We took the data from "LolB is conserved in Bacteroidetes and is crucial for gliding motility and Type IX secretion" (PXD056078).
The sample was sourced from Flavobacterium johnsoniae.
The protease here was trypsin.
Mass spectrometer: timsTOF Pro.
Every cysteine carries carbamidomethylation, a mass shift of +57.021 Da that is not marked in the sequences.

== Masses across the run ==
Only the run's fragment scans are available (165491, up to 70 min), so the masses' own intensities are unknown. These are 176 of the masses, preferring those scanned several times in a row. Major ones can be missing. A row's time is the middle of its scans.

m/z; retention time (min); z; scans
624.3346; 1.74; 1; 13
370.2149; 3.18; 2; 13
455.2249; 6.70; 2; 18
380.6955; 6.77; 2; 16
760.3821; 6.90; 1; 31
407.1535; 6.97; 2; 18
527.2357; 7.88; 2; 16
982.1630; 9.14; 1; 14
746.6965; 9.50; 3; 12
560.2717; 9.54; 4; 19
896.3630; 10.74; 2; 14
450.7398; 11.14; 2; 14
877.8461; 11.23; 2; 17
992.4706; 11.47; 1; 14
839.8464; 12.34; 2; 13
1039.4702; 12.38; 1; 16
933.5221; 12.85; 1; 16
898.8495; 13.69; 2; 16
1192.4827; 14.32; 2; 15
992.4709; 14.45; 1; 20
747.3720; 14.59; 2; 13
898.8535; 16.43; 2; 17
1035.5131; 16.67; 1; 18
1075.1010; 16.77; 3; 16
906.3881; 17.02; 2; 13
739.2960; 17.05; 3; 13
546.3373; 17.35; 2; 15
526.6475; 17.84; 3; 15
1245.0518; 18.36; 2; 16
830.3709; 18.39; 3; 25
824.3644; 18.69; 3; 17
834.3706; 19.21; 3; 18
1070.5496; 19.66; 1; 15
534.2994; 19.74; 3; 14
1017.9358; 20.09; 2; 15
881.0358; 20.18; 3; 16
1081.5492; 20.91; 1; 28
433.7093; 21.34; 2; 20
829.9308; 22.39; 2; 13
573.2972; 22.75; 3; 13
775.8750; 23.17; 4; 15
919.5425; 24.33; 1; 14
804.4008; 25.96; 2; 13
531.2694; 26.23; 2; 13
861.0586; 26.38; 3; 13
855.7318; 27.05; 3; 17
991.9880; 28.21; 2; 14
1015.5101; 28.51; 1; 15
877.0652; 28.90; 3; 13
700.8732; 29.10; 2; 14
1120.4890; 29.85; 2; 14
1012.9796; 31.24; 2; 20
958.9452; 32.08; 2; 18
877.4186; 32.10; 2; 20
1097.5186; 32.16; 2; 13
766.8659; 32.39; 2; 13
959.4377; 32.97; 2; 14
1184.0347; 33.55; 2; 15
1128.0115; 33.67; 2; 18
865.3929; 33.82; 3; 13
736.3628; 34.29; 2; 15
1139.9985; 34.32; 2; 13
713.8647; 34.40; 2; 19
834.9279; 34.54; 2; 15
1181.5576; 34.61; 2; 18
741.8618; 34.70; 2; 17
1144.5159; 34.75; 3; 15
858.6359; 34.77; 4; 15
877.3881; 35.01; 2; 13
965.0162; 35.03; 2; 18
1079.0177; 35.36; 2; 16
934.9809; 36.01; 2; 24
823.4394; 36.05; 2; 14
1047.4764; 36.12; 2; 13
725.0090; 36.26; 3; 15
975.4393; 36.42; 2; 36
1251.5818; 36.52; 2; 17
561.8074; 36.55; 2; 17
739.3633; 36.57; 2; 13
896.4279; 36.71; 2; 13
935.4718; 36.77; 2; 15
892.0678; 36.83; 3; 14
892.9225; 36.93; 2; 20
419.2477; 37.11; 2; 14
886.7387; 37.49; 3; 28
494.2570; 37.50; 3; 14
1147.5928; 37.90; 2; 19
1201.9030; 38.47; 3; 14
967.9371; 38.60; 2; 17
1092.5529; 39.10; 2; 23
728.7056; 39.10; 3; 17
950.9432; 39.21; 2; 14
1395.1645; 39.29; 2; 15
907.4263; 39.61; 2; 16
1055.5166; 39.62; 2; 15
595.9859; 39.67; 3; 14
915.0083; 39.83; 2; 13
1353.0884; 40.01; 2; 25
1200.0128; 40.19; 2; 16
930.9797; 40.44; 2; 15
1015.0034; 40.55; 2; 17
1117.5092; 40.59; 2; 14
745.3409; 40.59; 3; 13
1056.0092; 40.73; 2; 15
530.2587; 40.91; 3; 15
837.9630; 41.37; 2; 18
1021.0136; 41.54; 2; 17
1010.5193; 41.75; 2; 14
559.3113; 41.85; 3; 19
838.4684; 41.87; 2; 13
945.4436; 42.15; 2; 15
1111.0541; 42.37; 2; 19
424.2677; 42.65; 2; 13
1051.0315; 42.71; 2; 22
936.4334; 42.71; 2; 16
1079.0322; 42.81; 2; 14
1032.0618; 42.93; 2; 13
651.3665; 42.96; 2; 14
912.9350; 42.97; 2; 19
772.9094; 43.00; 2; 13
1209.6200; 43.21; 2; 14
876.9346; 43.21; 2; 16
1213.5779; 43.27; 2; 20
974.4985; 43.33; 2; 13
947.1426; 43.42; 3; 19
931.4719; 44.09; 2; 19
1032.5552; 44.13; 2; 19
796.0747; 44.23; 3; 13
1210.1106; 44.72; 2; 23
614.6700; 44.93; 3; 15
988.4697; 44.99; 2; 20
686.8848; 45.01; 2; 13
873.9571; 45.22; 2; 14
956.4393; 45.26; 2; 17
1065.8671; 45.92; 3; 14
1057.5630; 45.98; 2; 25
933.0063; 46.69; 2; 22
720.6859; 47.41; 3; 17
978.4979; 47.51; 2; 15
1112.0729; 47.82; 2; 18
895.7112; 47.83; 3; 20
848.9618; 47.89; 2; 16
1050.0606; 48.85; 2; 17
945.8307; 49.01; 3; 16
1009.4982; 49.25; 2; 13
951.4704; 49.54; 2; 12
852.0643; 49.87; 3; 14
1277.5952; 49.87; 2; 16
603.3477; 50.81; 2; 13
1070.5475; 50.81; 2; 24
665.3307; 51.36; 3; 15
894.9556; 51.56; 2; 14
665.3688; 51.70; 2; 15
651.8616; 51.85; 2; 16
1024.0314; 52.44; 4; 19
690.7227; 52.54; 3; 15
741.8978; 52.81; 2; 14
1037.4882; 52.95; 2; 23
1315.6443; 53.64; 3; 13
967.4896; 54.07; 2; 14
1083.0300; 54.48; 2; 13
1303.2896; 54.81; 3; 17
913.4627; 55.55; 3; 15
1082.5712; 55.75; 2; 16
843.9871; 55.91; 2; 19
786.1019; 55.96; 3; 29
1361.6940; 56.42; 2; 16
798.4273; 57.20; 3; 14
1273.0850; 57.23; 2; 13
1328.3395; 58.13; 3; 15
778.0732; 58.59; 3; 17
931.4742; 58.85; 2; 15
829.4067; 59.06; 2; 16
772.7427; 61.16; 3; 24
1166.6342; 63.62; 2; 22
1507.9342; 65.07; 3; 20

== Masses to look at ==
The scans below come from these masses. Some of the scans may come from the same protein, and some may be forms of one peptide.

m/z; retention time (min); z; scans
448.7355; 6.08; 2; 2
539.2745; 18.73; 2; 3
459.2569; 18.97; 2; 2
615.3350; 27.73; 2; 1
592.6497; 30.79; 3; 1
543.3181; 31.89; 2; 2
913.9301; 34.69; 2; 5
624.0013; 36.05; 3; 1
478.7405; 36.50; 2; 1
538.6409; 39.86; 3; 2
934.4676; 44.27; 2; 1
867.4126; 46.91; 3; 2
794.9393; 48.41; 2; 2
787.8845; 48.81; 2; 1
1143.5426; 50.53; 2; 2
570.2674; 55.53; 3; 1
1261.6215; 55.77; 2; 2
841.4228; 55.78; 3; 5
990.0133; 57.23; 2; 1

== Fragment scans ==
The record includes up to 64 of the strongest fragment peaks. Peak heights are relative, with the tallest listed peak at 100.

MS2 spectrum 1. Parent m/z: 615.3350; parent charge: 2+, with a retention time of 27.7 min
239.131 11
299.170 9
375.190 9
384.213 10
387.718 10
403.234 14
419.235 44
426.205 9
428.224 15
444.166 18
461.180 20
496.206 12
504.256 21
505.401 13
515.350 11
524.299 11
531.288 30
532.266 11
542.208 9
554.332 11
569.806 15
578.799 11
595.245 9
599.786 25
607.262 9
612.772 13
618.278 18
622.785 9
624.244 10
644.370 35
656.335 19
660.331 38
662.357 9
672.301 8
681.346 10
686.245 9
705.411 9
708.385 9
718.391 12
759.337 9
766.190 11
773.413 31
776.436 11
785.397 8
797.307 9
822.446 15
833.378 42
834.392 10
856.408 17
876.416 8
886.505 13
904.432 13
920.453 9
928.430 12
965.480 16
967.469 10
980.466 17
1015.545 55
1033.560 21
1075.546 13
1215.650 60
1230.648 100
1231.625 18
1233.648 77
Peptide: TIEIIQNPSSK, high
Annotated peaks: y5 532.266 | y6 660.331 | y7 773.413 | y8 886.505 | y9 1015.545

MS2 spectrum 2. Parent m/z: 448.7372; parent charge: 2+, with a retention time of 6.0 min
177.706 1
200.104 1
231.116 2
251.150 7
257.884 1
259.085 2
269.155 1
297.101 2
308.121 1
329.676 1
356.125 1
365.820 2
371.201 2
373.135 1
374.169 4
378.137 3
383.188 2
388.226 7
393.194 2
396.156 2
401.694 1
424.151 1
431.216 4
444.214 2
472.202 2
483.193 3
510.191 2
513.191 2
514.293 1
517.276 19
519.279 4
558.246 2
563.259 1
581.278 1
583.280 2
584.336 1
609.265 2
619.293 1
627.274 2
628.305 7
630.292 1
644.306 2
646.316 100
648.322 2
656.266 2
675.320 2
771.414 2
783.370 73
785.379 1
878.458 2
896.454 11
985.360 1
Peptide: LHEENVR, very high
Annotated peaks: y3 388.226 | y4 517.276 | y5 646.316 | y6 783.370 | b2 251.150 | y3-NH3 371.201 | y5-H2O 628.305 | y6-H2O(2+) 383.188 | parent 896.454 | int EEN 373.135 | int EENV 472.202 | int HEEN 510.191

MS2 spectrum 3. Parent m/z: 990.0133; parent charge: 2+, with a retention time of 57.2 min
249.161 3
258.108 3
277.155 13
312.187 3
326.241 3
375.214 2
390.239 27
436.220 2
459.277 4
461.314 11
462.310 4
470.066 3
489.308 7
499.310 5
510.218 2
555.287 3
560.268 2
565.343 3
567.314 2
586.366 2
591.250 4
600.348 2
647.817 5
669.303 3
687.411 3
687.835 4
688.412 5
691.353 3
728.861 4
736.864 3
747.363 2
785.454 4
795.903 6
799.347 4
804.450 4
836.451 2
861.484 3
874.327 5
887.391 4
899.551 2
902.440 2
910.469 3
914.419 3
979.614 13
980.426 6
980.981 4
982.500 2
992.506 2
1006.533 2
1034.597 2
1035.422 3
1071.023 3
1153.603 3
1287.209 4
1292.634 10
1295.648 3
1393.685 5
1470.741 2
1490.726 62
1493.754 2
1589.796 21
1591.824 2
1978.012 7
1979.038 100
Peptide: LYIVPTPIGNLEDMTFR, high
Annotated peaks: y5 669.303 | y11 1292.634 | y12 1393.685 | y13 1490.726 | y14 1589.796 | b2 277.155 | b3 390.239 | b4 489.308 | b5 586.366 | b6 687.411 | y13-H2O(2+) 736.864 | a2 249.161 | a4 461.314 | parent 1979.038

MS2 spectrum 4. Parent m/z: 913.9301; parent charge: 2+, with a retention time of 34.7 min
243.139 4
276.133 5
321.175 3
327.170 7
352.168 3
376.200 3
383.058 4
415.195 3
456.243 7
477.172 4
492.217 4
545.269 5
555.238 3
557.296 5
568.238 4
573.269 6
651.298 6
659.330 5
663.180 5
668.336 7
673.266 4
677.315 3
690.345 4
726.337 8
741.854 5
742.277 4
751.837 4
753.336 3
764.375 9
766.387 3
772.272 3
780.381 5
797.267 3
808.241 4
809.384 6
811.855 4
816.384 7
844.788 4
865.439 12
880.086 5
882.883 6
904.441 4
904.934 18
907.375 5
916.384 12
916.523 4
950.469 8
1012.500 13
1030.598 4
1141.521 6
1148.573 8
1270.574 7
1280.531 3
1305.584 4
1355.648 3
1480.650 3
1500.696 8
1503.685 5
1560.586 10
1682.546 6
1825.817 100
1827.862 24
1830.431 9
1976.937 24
Peptide: NVIETEEFTINDTSSK, very high
Annotated peaks: y3 321.175 | y6 651.298 | y7 764.375 | y8 865.439 | y9 1012.500 | y10 1141.521 | y11 1270.574 | y13 1500.696 | b4 456.243 | b5 557.296 | y12-H2O(2+) 677.315 | b6-H2O 668.336 | parent-H2O(2+) 904.934

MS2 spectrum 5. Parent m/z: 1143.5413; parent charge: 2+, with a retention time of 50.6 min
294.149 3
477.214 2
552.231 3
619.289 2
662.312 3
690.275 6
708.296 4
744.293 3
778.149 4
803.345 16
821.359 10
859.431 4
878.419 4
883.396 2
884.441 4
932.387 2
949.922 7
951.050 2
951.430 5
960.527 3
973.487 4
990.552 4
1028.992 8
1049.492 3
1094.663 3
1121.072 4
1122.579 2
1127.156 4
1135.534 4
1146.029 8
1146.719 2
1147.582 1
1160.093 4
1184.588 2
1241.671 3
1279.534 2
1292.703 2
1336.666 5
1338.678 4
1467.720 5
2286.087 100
Peptide: ETGSFDAIEVDDNLEVYLEK, high
Annotated peaks: y9 1122.579 | y10(2+) 619.289 | y11 1336.666 | b7 708.296 | b8 821.359 | b10 1049.492 | b12 1279.534 | b7-H2O 690.275 | b8-H2O 803.345 | b9-H2O 932.387

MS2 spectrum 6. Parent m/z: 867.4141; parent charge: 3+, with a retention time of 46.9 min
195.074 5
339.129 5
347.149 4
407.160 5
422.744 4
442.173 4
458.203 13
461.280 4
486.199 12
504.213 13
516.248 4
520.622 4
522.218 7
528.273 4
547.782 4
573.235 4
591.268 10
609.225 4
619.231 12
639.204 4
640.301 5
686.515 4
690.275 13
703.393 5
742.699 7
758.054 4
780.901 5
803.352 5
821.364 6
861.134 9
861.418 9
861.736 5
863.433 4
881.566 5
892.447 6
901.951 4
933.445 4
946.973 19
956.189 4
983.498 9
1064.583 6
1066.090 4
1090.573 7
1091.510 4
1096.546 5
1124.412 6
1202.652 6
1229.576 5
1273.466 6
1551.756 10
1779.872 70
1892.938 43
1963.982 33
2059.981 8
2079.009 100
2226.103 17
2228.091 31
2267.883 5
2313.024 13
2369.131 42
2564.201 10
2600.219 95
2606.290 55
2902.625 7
Peptide: ETGSFDAIEVDDNLEVYLEKGEK, high
Annotated peaks: y4 461.280 | y6 703.393 | y9(2+) 547.782 | y13 1551.756 | y15 1779.872 | y16 1892.938 | y16(2+) 946.973 | y17 1963.982 | y18 2079.009 | y19 2226.103 | b5 522.218 | b8 821.364 | b5-H2O 504.213 | b6-H2O 619.231 | b7-H2O 690.275 | b8-H2O 803.352 | parent-H2O(3+) 861.418 | parent-NH3(3+) 861.736 | parent 2600.219

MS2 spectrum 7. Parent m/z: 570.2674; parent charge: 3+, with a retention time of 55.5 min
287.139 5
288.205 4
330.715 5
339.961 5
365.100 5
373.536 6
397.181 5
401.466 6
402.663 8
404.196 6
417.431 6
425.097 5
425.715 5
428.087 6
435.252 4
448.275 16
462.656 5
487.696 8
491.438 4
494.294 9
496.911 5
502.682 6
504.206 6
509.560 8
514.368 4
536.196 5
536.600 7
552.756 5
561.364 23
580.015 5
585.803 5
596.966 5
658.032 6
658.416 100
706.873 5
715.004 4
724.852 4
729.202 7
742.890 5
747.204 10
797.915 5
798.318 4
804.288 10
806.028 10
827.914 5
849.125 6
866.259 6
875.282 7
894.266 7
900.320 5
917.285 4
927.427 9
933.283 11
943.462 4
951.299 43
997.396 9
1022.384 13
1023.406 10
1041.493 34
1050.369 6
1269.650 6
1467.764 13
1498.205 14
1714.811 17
Peptide: unidentified

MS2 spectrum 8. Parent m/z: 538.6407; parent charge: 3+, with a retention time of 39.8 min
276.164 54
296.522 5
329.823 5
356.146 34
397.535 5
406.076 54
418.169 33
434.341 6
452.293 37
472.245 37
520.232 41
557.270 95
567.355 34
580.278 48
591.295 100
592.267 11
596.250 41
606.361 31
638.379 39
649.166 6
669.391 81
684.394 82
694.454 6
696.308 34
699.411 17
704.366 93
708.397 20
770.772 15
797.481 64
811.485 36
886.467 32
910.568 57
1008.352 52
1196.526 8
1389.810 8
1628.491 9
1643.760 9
Peptide: VLKEVDLILAEDTR, high
Annotated peaks: y2 276.164 | y4 520.232 | y6 704.366 | b6 684.394 | b7 797.481 | b8 910.568 | b4-H2O 452.293 | int KEVD 472.245

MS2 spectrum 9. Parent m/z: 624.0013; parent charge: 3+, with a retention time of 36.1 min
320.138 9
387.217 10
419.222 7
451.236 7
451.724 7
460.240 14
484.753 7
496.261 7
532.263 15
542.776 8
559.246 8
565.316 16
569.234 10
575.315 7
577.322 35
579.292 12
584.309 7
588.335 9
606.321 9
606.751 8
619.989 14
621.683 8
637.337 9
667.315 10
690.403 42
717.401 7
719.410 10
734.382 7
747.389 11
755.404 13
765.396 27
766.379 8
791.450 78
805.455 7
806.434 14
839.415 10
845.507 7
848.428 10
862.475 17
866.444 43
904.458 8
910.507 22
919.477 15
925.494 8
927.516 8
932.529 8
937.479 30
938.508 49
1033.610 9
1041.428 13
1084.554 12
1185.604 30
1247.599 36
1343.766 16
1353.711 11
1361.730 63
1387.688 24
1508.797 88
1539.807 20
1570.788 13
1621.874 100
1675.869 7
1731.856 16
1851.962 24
Peptide: FTLFADDKSKTELNLK, low
Annotated peaks: y6 717.401 | y7 845.507 | y8 932.529 | y10(2+) 588.335 | y12 1361.730 | y13 1508.797 | y14 1621.874 | y11-NH3(2+) 637.337

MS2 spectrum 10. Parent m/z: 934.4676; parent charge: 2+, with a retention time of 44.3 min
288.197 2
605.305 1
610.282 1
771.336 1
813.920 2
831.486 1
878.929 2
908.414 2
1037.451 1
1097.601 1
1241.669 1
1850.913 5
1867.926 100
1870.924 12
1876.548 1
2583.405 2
Peptide: IEADDNLHEIIAMDLR, low
Annotated peaks: y5 605.305 | y7 831.486 | b8 908.414 | b9 1037.451 | parent 1867.926

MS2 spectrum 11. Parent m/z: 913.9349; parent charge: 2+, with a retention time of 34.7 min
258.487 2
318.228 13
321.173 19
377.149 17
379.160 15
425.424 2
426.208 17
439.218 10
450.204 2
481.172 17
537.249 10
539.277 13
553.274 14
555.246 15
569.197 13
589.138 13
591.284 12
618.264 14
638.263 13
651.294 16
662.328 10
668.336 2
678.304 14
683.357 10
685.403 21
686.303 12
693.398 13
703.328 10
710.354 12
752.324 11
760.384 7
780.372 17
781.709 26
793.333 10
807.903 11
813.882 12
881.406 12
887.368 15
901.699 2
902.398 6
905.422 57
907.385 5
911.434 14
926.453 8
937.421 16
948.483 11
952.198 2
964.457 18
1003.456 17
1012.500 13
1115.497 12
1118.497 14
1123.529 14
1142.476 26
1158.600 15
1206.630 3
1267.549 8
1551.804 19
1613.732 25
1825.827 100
Same precursor as scan 4 and at about the same time. Shared peaks include that scan's y3, y6 and y9.
Peptide: NVIETEEFTINDTSSK, high
Annotated peaks: y3 321.173 | y5 537.249 | y6 651.294 | y9 1012.500 | y14 1613.732 | y10-H2O 1123.529 | b4-NH3 439.218 | b5-H2O 539.277 | b6-H2O 668.336 | parent-NH3(2+) 905.422

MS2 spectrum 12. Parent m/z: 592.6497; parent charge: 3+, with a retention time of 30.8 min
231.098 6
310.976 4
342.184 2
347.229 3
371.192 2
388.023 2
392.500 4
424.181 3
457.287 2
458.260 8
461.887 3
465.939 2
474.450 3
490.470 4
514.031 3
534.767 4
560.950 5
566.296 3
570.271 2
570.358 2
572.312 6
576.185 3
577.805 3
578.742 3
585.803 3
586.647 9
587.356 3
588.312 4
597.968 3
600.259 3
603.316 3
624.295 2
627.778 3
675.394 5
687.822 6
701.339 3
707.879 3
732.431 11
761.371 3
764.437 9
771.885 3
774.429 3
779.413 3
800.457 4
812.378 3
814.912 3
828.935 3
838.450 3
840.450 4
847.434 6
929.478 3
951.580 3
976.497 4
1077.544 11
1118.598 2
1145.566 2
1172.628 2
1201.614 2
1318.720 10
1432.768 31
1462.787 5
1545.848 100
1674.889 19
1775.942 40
Peptide: TELNLKTEDGSLQLSK, very high
Annotated peaks: y3 347.229 | y6 675.394 | y7 732.431 | y9 976.497 | y10 1077.544 | y11(2+) 603.316 | y12 1318.720 | y13 1432.768 | y14 1545.848 | y15 1674.889 | b2 231.098 | b7 800.457 | y4-NH3 458.260 | y5-H2O 570.358 | y13-H2O(2+) 707.879 | y15-H2O(2+) 828.935 | parent-H2O(3+) 586.647 | parent 1775.942

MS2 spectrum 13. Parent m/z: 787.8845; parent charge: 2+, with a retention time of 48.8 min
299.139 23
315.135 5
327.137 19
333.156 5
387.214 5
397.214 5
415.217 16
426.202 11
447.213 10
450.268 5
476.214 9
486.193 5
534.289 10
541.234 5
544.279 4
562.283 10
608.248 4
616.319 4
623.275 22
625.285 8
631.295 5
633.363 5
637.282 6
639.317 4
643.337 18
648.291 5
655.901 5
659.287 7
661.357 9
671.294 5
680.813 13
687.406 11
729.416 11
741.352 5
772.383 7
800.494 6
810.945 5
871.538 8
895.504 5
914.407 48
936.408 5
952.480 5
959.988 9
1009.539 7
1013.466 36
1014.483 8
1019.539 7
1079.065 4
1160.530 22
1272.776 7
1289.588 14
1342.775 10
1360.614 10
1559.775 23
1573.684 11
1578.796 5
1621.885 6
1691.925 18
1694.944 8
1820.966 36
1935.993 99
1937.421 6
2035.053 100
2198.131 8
Peptide: TLAEFVQYFGEDR, very high
Annotated peaks: y4 476.214 | y5 623.275 | y7 914.407 | y8 1013.466 | y9 1160.530 | y10 1289.588 | y11 1360.614 | y11(2+) 680.813 | b4 415.217 | b5 562.283 | b6 661.357 | b8 952.480 | b4-H2O 397.214 | b5-H2O 544.279 | b6-H2O 643.337 | b7-NH3 772.383 | a5 534.289 | a6 633.363
Apparently also in the isolation window: YYVDEAYDAIFVRPVNALSR (3+, m/z 787.73): b3 426.202 | y15 1691.925 | y16 1820.966 | y17 1935.993 | y18 2035.053 | y19 2198.131

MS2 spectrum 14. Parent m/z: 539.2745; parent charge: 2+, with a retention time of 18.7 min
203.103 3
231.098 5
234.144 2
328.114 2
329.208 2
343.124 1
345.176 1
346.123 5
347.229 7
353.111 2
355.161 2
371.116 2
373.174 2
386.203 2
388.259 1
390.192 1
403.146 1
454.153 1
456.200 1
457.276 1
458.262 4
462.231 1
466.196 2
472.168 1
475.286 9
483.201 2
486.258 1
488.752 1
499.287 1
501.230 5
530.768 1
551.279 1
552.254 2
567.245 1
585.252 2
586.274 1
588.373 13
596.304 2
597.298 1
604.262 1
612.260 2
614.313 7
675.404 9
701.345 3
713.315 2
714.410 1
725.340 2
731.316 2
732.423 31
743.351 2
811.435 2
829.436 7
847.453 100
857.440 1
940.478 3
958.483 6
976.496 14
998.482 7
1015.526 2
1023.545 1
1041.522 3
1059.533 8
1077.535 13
Against scan 12, the neutral mass is about 698.39 Da lighter. The peaks in common include that scan's b2, y3, y6, y7 and y9. Moved by the same mass: that scan's y14 to 847.453 (y8 here).
Peptide: TEDGSLQLSK, very high
Annotated peaks: y2 234.144 | y3 347.229 | y4 475.286 | y5 588.373 | y6 675.404 | y7 732.423 | y8 847.453 | y9 976.496 | y9(2+) 488.752 | b2 231.098 | b3 346.123 | b4 403.146 | b7 731.316 | y4-H2O 457.276 | y4-NH3 458.262 | y7-H2O 714.410 | y8-H2O 829.436 | y9-H2O 958.483 | b3-H2O 328.114 | b5-H2O 472.168 | b6-H2O 585.252 | b7-H2O 713.315 | a2 203.103 | parent-NH3(2+) 530.768 | int DGSL 373.174 | int GSLQ 386.203

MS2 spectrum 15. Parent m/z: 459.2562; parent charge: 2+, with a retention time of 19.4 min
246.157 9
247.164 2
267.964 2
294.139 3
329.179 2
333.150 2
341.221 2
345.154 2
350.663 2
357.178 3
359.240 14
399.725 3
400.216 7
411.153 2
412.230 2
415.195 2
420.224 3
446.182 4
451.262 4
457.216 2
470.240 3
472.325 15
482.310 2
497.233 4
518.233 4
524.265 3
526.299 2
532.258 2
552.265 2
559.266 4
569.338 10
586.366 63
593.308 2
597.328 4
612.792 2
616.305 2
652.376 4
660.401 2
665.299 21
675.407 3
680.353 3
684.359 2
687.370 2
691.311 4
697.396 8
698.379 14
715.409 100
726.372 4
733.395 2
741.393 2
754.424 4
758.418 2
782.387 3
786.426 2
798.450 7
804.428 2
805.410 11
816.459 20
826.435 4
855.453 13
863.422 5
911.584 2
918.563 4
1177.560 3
Peptide: TTENLIAR, very high
Annotated peaks: y2 246.157 | y3 359.240 | y4 472.325 | y5 586.366 | y6 715.409 | y7 816.459 | b4 446.182 | b5 559.266 | y5-NH3 569.338 | y6-H2O 697.396 | y6-NH3 698.379 | y7-H2O 798.450 | y7-H2O(2+) 399.725 | y7-NH3(2+) 400.216 | b7-NH3 726.372 | int NLI 341.221 | int ENL 357.178

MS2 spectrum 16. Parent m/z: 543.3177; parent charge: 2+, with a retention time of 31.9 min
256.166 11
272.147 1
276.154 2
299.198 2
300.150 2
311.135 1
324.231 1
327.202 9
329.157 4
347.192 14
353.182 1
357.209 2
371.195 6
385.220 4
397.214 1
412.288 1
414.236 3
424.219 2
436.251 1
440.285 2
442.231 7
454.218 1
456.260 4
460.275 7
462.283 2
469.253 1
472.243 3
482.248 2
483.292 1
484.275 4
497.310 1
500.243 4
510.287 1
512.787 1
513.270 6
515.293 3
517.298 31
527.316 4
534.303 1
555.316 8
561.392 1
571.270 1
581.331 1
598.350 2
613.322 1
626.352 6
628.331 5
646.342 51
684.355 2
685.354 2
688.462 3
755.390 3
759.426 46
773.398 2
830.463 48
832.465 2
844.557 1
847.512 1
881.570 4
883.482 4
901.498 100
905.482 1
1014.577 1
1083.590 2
Peptide: AIAAIEGIAEK, very high
Annotated peaks: y2 276.154 | y3 347.192 | y4 460.275 | y5 517.298 | y6 646.342 | y7 759.426 | y8 830.463 | y9 901.498 | y10 1014.577 | b3 256.166 | b4 327.202 | b5 440.285 | b7 626.352 | y6-H2O 628.331 | y9-H2O 883.482 | a5 412.288 | parent-H2O(2+) 534.303 | int AIEG 371.195

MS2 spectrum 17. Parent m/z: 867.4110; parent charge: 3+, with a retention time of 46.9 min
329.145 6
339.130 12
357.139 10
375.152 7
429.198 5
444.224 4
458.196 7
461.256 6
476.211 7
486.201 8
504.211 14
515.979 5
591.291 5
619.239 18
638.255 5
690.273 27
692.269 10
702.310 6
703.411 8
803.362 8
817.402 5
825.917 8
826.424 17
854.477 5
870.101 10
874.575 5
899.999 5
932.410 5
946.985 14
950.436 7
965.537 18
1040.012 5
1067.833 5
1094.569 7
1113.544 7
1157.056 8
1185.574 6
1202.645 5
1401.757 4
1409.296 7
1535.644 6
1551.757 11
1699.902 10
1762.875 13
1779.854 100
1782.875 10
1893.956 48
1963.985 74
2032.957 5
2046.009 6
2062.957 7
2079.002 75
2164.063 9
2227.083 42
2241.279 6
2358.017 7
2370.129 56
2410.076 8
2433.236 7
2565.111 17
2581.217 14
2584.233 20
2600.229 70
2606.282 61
The same precursor as scan 6 and at about the same time. The peaks in common include scan 6's y13, y15, y16(2+), y17 and y18.
Peptide: ETGSFDAIEVDDNLEVYLEKGEK, very high
Annotated peaks: y6 703.411 | y8 965.537 | y9 1094.569 | y13 1551.757 | y14(2+) 825.917 | y15 1779.854 | y16(2+) 946.985 | y17 1963.985 | y18 2079.002 | y18(2+) 1040.012 | y19(2+) 1113.544 | y20(2+) 1157.056 | y21 2370.129 | y21(2+) 1185.574 | b4 375.152 | y14-NH3(2+) 817.402 | b4-H2O 357.139 | b5-H2O 504.211 | b6-H2O 619.239 | b7-H2O 690.273 | b8-H2O 803.362 | b9-H2O 932.410 | parent 2600.229 | int DAIE 429.198

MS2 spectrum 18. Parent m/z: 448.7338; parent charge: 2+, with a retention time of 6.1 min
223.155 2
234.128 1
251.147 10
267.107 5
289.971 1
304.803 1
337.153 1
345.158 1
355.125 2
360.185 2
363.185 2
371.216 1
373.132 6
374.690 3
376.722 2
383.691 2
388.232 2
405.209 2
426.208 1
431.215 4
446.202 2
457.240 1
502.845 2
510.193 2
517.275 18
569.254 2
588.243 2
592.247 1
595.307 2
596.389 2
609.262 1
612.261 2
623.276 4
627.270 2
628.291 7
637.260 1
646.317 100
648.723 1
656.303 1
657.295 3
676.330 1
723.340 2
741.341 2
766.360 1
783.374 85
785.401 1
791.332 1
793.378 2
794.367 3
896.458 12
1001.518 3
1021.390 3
Same precursor as scan 2 and at about the same time. Recurring here: that scan's b2, y3, y4, y5 and y6.
Peptide: LHEENVR, very high
Annotated peaks: y3 388.232 | y4 517.275 | y5 646.317 | y6 783.374 | b2 251.147 | b5 623.276 | y6-NH3 766.360 | a2 223.155 | parent 896.458 | int HE 267.107 | int HEEN 510.193

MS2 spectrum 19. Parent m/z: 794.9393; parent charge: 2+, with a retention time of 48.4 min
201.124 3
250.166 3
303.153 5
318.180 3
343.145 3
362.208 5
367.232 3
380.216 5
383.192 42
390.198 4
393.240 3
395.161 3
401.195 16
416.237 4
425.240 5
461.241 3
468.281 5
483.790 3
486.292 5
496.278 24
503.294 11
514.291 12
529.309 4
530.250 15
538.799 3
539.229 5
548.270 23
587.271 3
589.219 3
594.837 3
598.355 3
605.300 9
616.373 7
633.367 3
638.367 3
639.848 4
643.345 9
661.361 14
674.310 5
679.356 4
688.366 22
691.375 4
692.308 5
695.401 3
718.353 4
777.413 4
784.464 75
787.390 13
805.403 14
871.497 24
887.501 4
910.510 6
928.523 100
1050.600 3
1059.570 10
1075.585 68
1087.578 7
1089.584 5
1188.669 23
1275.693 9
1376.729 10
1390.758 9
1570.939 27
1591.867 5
Peptide: AEISLFGSPAITLNR, very high
Annotated peaks: y4 503.294 | y5 616.373 | y7 784.464 | y8 871.497 | y9 928.523 | y10 1075.585 | y11 1188.669 | y11(2+) 594.837 | y12 1275.693 | y12(2+) 638.367 | b5 514.291 | b6 661.361 | b8 805.403 | y9-H2O 910.510 | b4-H2O 383.192 | b5-H2O 496.278 | b6-H2O 643.345 | b8-H2O 787.390 | a5 486.292 | a8 777.413 | int IS 201.124 | int LFG 318.180

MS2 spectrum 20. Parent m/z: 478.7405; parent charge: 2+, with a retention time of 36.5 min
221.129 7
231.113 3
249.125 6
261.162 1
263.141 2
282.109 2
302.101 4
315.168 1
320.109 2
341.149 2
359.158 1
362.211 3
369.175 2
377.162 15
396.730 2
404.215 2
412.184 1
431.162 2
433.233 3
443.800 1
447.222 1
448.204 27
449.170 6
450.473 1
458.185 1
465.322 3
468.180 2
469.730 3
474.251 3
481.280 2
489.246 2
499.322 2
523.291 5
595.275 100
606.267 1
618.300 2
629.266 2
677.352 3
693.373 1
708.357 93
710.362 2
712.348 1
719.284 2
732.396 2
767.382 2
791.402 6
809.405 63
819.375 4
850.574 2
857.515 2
Peptide: FTLFADDK, very high
Annotated peaks: y3 377.162 | y4 448.204 | y5 595.275 | y6 708.357 | y7 809.405 | b2 249.125 | b3 362.211 | y3-H2O 359.158 | y7-H2O 791.402 | b2-H2O 231.113 | a2 221.129 | parent-H2O(2+) 469.730 | int LF 261.162 | int ADD 302.101 | int LFAD 447.222 | int FADD 449.170

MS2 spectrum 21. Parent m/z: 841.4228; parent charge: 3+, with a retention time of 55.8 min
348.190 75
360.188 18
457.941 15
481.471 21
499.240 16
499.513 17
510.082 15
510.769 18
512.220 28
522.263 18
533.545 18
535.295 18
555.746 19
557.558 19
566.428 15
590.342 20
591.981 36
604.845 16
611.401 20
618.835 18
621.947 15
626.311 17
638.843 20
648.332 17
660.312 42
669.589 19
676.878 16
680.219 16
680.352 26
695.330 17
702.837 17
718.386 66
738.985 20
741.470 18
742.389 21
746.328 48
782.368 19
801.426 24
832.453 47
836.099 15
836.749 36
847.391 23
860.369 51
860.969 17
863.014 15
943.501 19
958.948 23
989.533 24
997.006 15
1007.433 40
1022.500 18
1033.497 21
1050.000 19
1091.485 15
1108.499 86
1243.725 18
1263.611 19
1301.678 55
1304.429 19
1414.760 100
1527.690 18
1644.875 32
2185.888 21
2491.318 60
Peptide: IYAIQELQLDNITFNSFDYSK, high
Annotated peaks: y6 746.328 | y7 860.369 | y8 1007.433 | y9 1108.499 | y13(2+) 782.368 | b3 348.190 | b6 718.386 | b11 1301.678 | b12 1414.760 | y9-NH3 1091.485 | y16-NH3(2+) 958.948 | y17-H2O(2+) 1022.500 | b14-H2O 1644.875

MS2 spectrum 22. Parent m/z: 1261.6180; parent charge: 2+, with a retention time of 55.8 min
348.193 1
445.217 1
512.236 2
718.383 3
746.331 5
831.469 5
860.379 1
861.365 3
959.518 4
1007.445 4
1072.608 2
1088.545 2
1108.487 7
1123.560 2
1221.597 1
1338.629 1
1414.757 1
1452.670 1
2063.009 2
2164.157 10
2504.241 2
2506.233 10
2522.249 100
Same neutral mass as scan 21, at another charge and at about the same time. Recurring here: scan 21's b3, b6, b12, y6, y7, y8 and y9.
Peptide: IYAIQELQLDNITFNSFDYSK, very high
Annotated peaks: y4 512.236 | y6 746.331 | y7 860.379 | y8 1007.445 | y9 1108.487 | y10 1221.597 | y19(2+) 1123.560 | b3 348.193 | b6 718.383 | b7 831.469 | b8 959.518 | b9 1072.608 | b12 1414.757 | parent 2522.249

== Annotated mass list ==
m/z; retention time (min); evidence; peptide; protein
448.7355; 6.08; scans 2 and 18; LHEENVR; rsmI
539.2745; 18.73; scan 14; TEDGSLQLSK; Putative auto-transporter adhesin head GIN domain-containing protein (A5FNI5)
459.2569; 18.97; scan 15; TTENLIAR; rsmI
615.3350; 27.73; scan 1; TIEIIQNPSSK; Outer membrane receptor proteins, mostly Fe transport (A0A1M5UJC1)
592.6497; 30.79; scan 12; TELNLKTEDGSLQLSK; Putative auto-transporter adhesin head GIN domain-containing protein (A5FNI5)
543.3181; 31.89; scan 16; AIAAIEGIAEK; Putative auto-transporter adhesin head GIN domain-containing protein (A5FNI5)
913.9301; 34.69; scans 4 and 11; NVIETEEFTINDTSSK; Outer membrane receptor proteins, mostly Fe transport (A0A1M5UJC1)
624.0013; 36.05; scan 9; FTLFADDKSKTELNLK (uncertain); Putative auto-transporter adhesin head GIN domain-containing protein (A5FNI5), if the peptide is right
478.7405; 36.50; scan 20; FTLFADDK; Putative auto-transporter adhesin head GIN domain-containing protein (A5FNI5)
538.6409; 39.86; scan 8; VLKEVDLILAEDTR; rsmI
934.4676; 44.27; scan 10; IEADDNLHEIIAMDLR (uncertain); Putative auto-transporter adhesin head GIN domain-containing protein (A5FNI5), if the peptide is right
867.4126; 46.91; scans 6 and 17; ETGSFDAIEVDDNLEVYLEKGEK; Putative auto-transporter adhesin head GIN domain-containing protein (A5FNI5)
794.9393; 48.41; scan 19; AEISLFGSPAITLNR; Putative auto-transporter adhesin head GIN domain-containing protein (A5FNI5)
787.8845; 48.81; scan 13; TLAEFVQYFGEDR; rsmI
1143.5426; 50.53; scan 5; ETGSFDAIEVDDNLEVYLEK; Putative auto-transporter adhesin head GIN domain-containing protein (A5FNI5)
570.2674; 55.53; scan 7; no label; -
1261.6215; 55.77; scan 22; IYAIQELQLDNITFNSFDYSK; Putative auto-transporter adhesin head GIN domain-containing protein (A5FNI5)
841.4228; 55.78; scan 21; IYAIQELQLDNITFNSFDYSK; Putative auto-transporter adhesin head GIN domain-containing protein (A5FNI5)
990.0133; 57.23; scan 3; LYIVPTPIGNLEDMTFR; rsmI

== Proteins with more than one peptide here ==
- Scans 1, 4 and 11: 2 peptides of Outer membrane receptor proteins, mostly Fe transport (SAMN05444388_11416, A0A1M5UJC1). These scans cover residues 123-133 and 651-666 of its 705 residues.
- Scans 2, 3, 8, 13, 15 and 18: 5 peptides of Ribosomal RNA small subunit methyltransferase I (rsmI, A0A1M5TFI6). These scans cover residues 4-20, 24-37, 63-70, 167-179 and 190-196 of its 239 residues.
- Scans 5, 6, 12, 14, 16, 17, 19, 20, 21 and 22: 8 peptides of Putative auto-transporter adhesin head GIN domain-containing protein (Fjoh_0198, A5FNI5). These scans cover residues 50-72, 131-151, 161-168, 171-186, 207-217 and 264-278 of its 290 residues. Scans 9 and 10 may belong here too.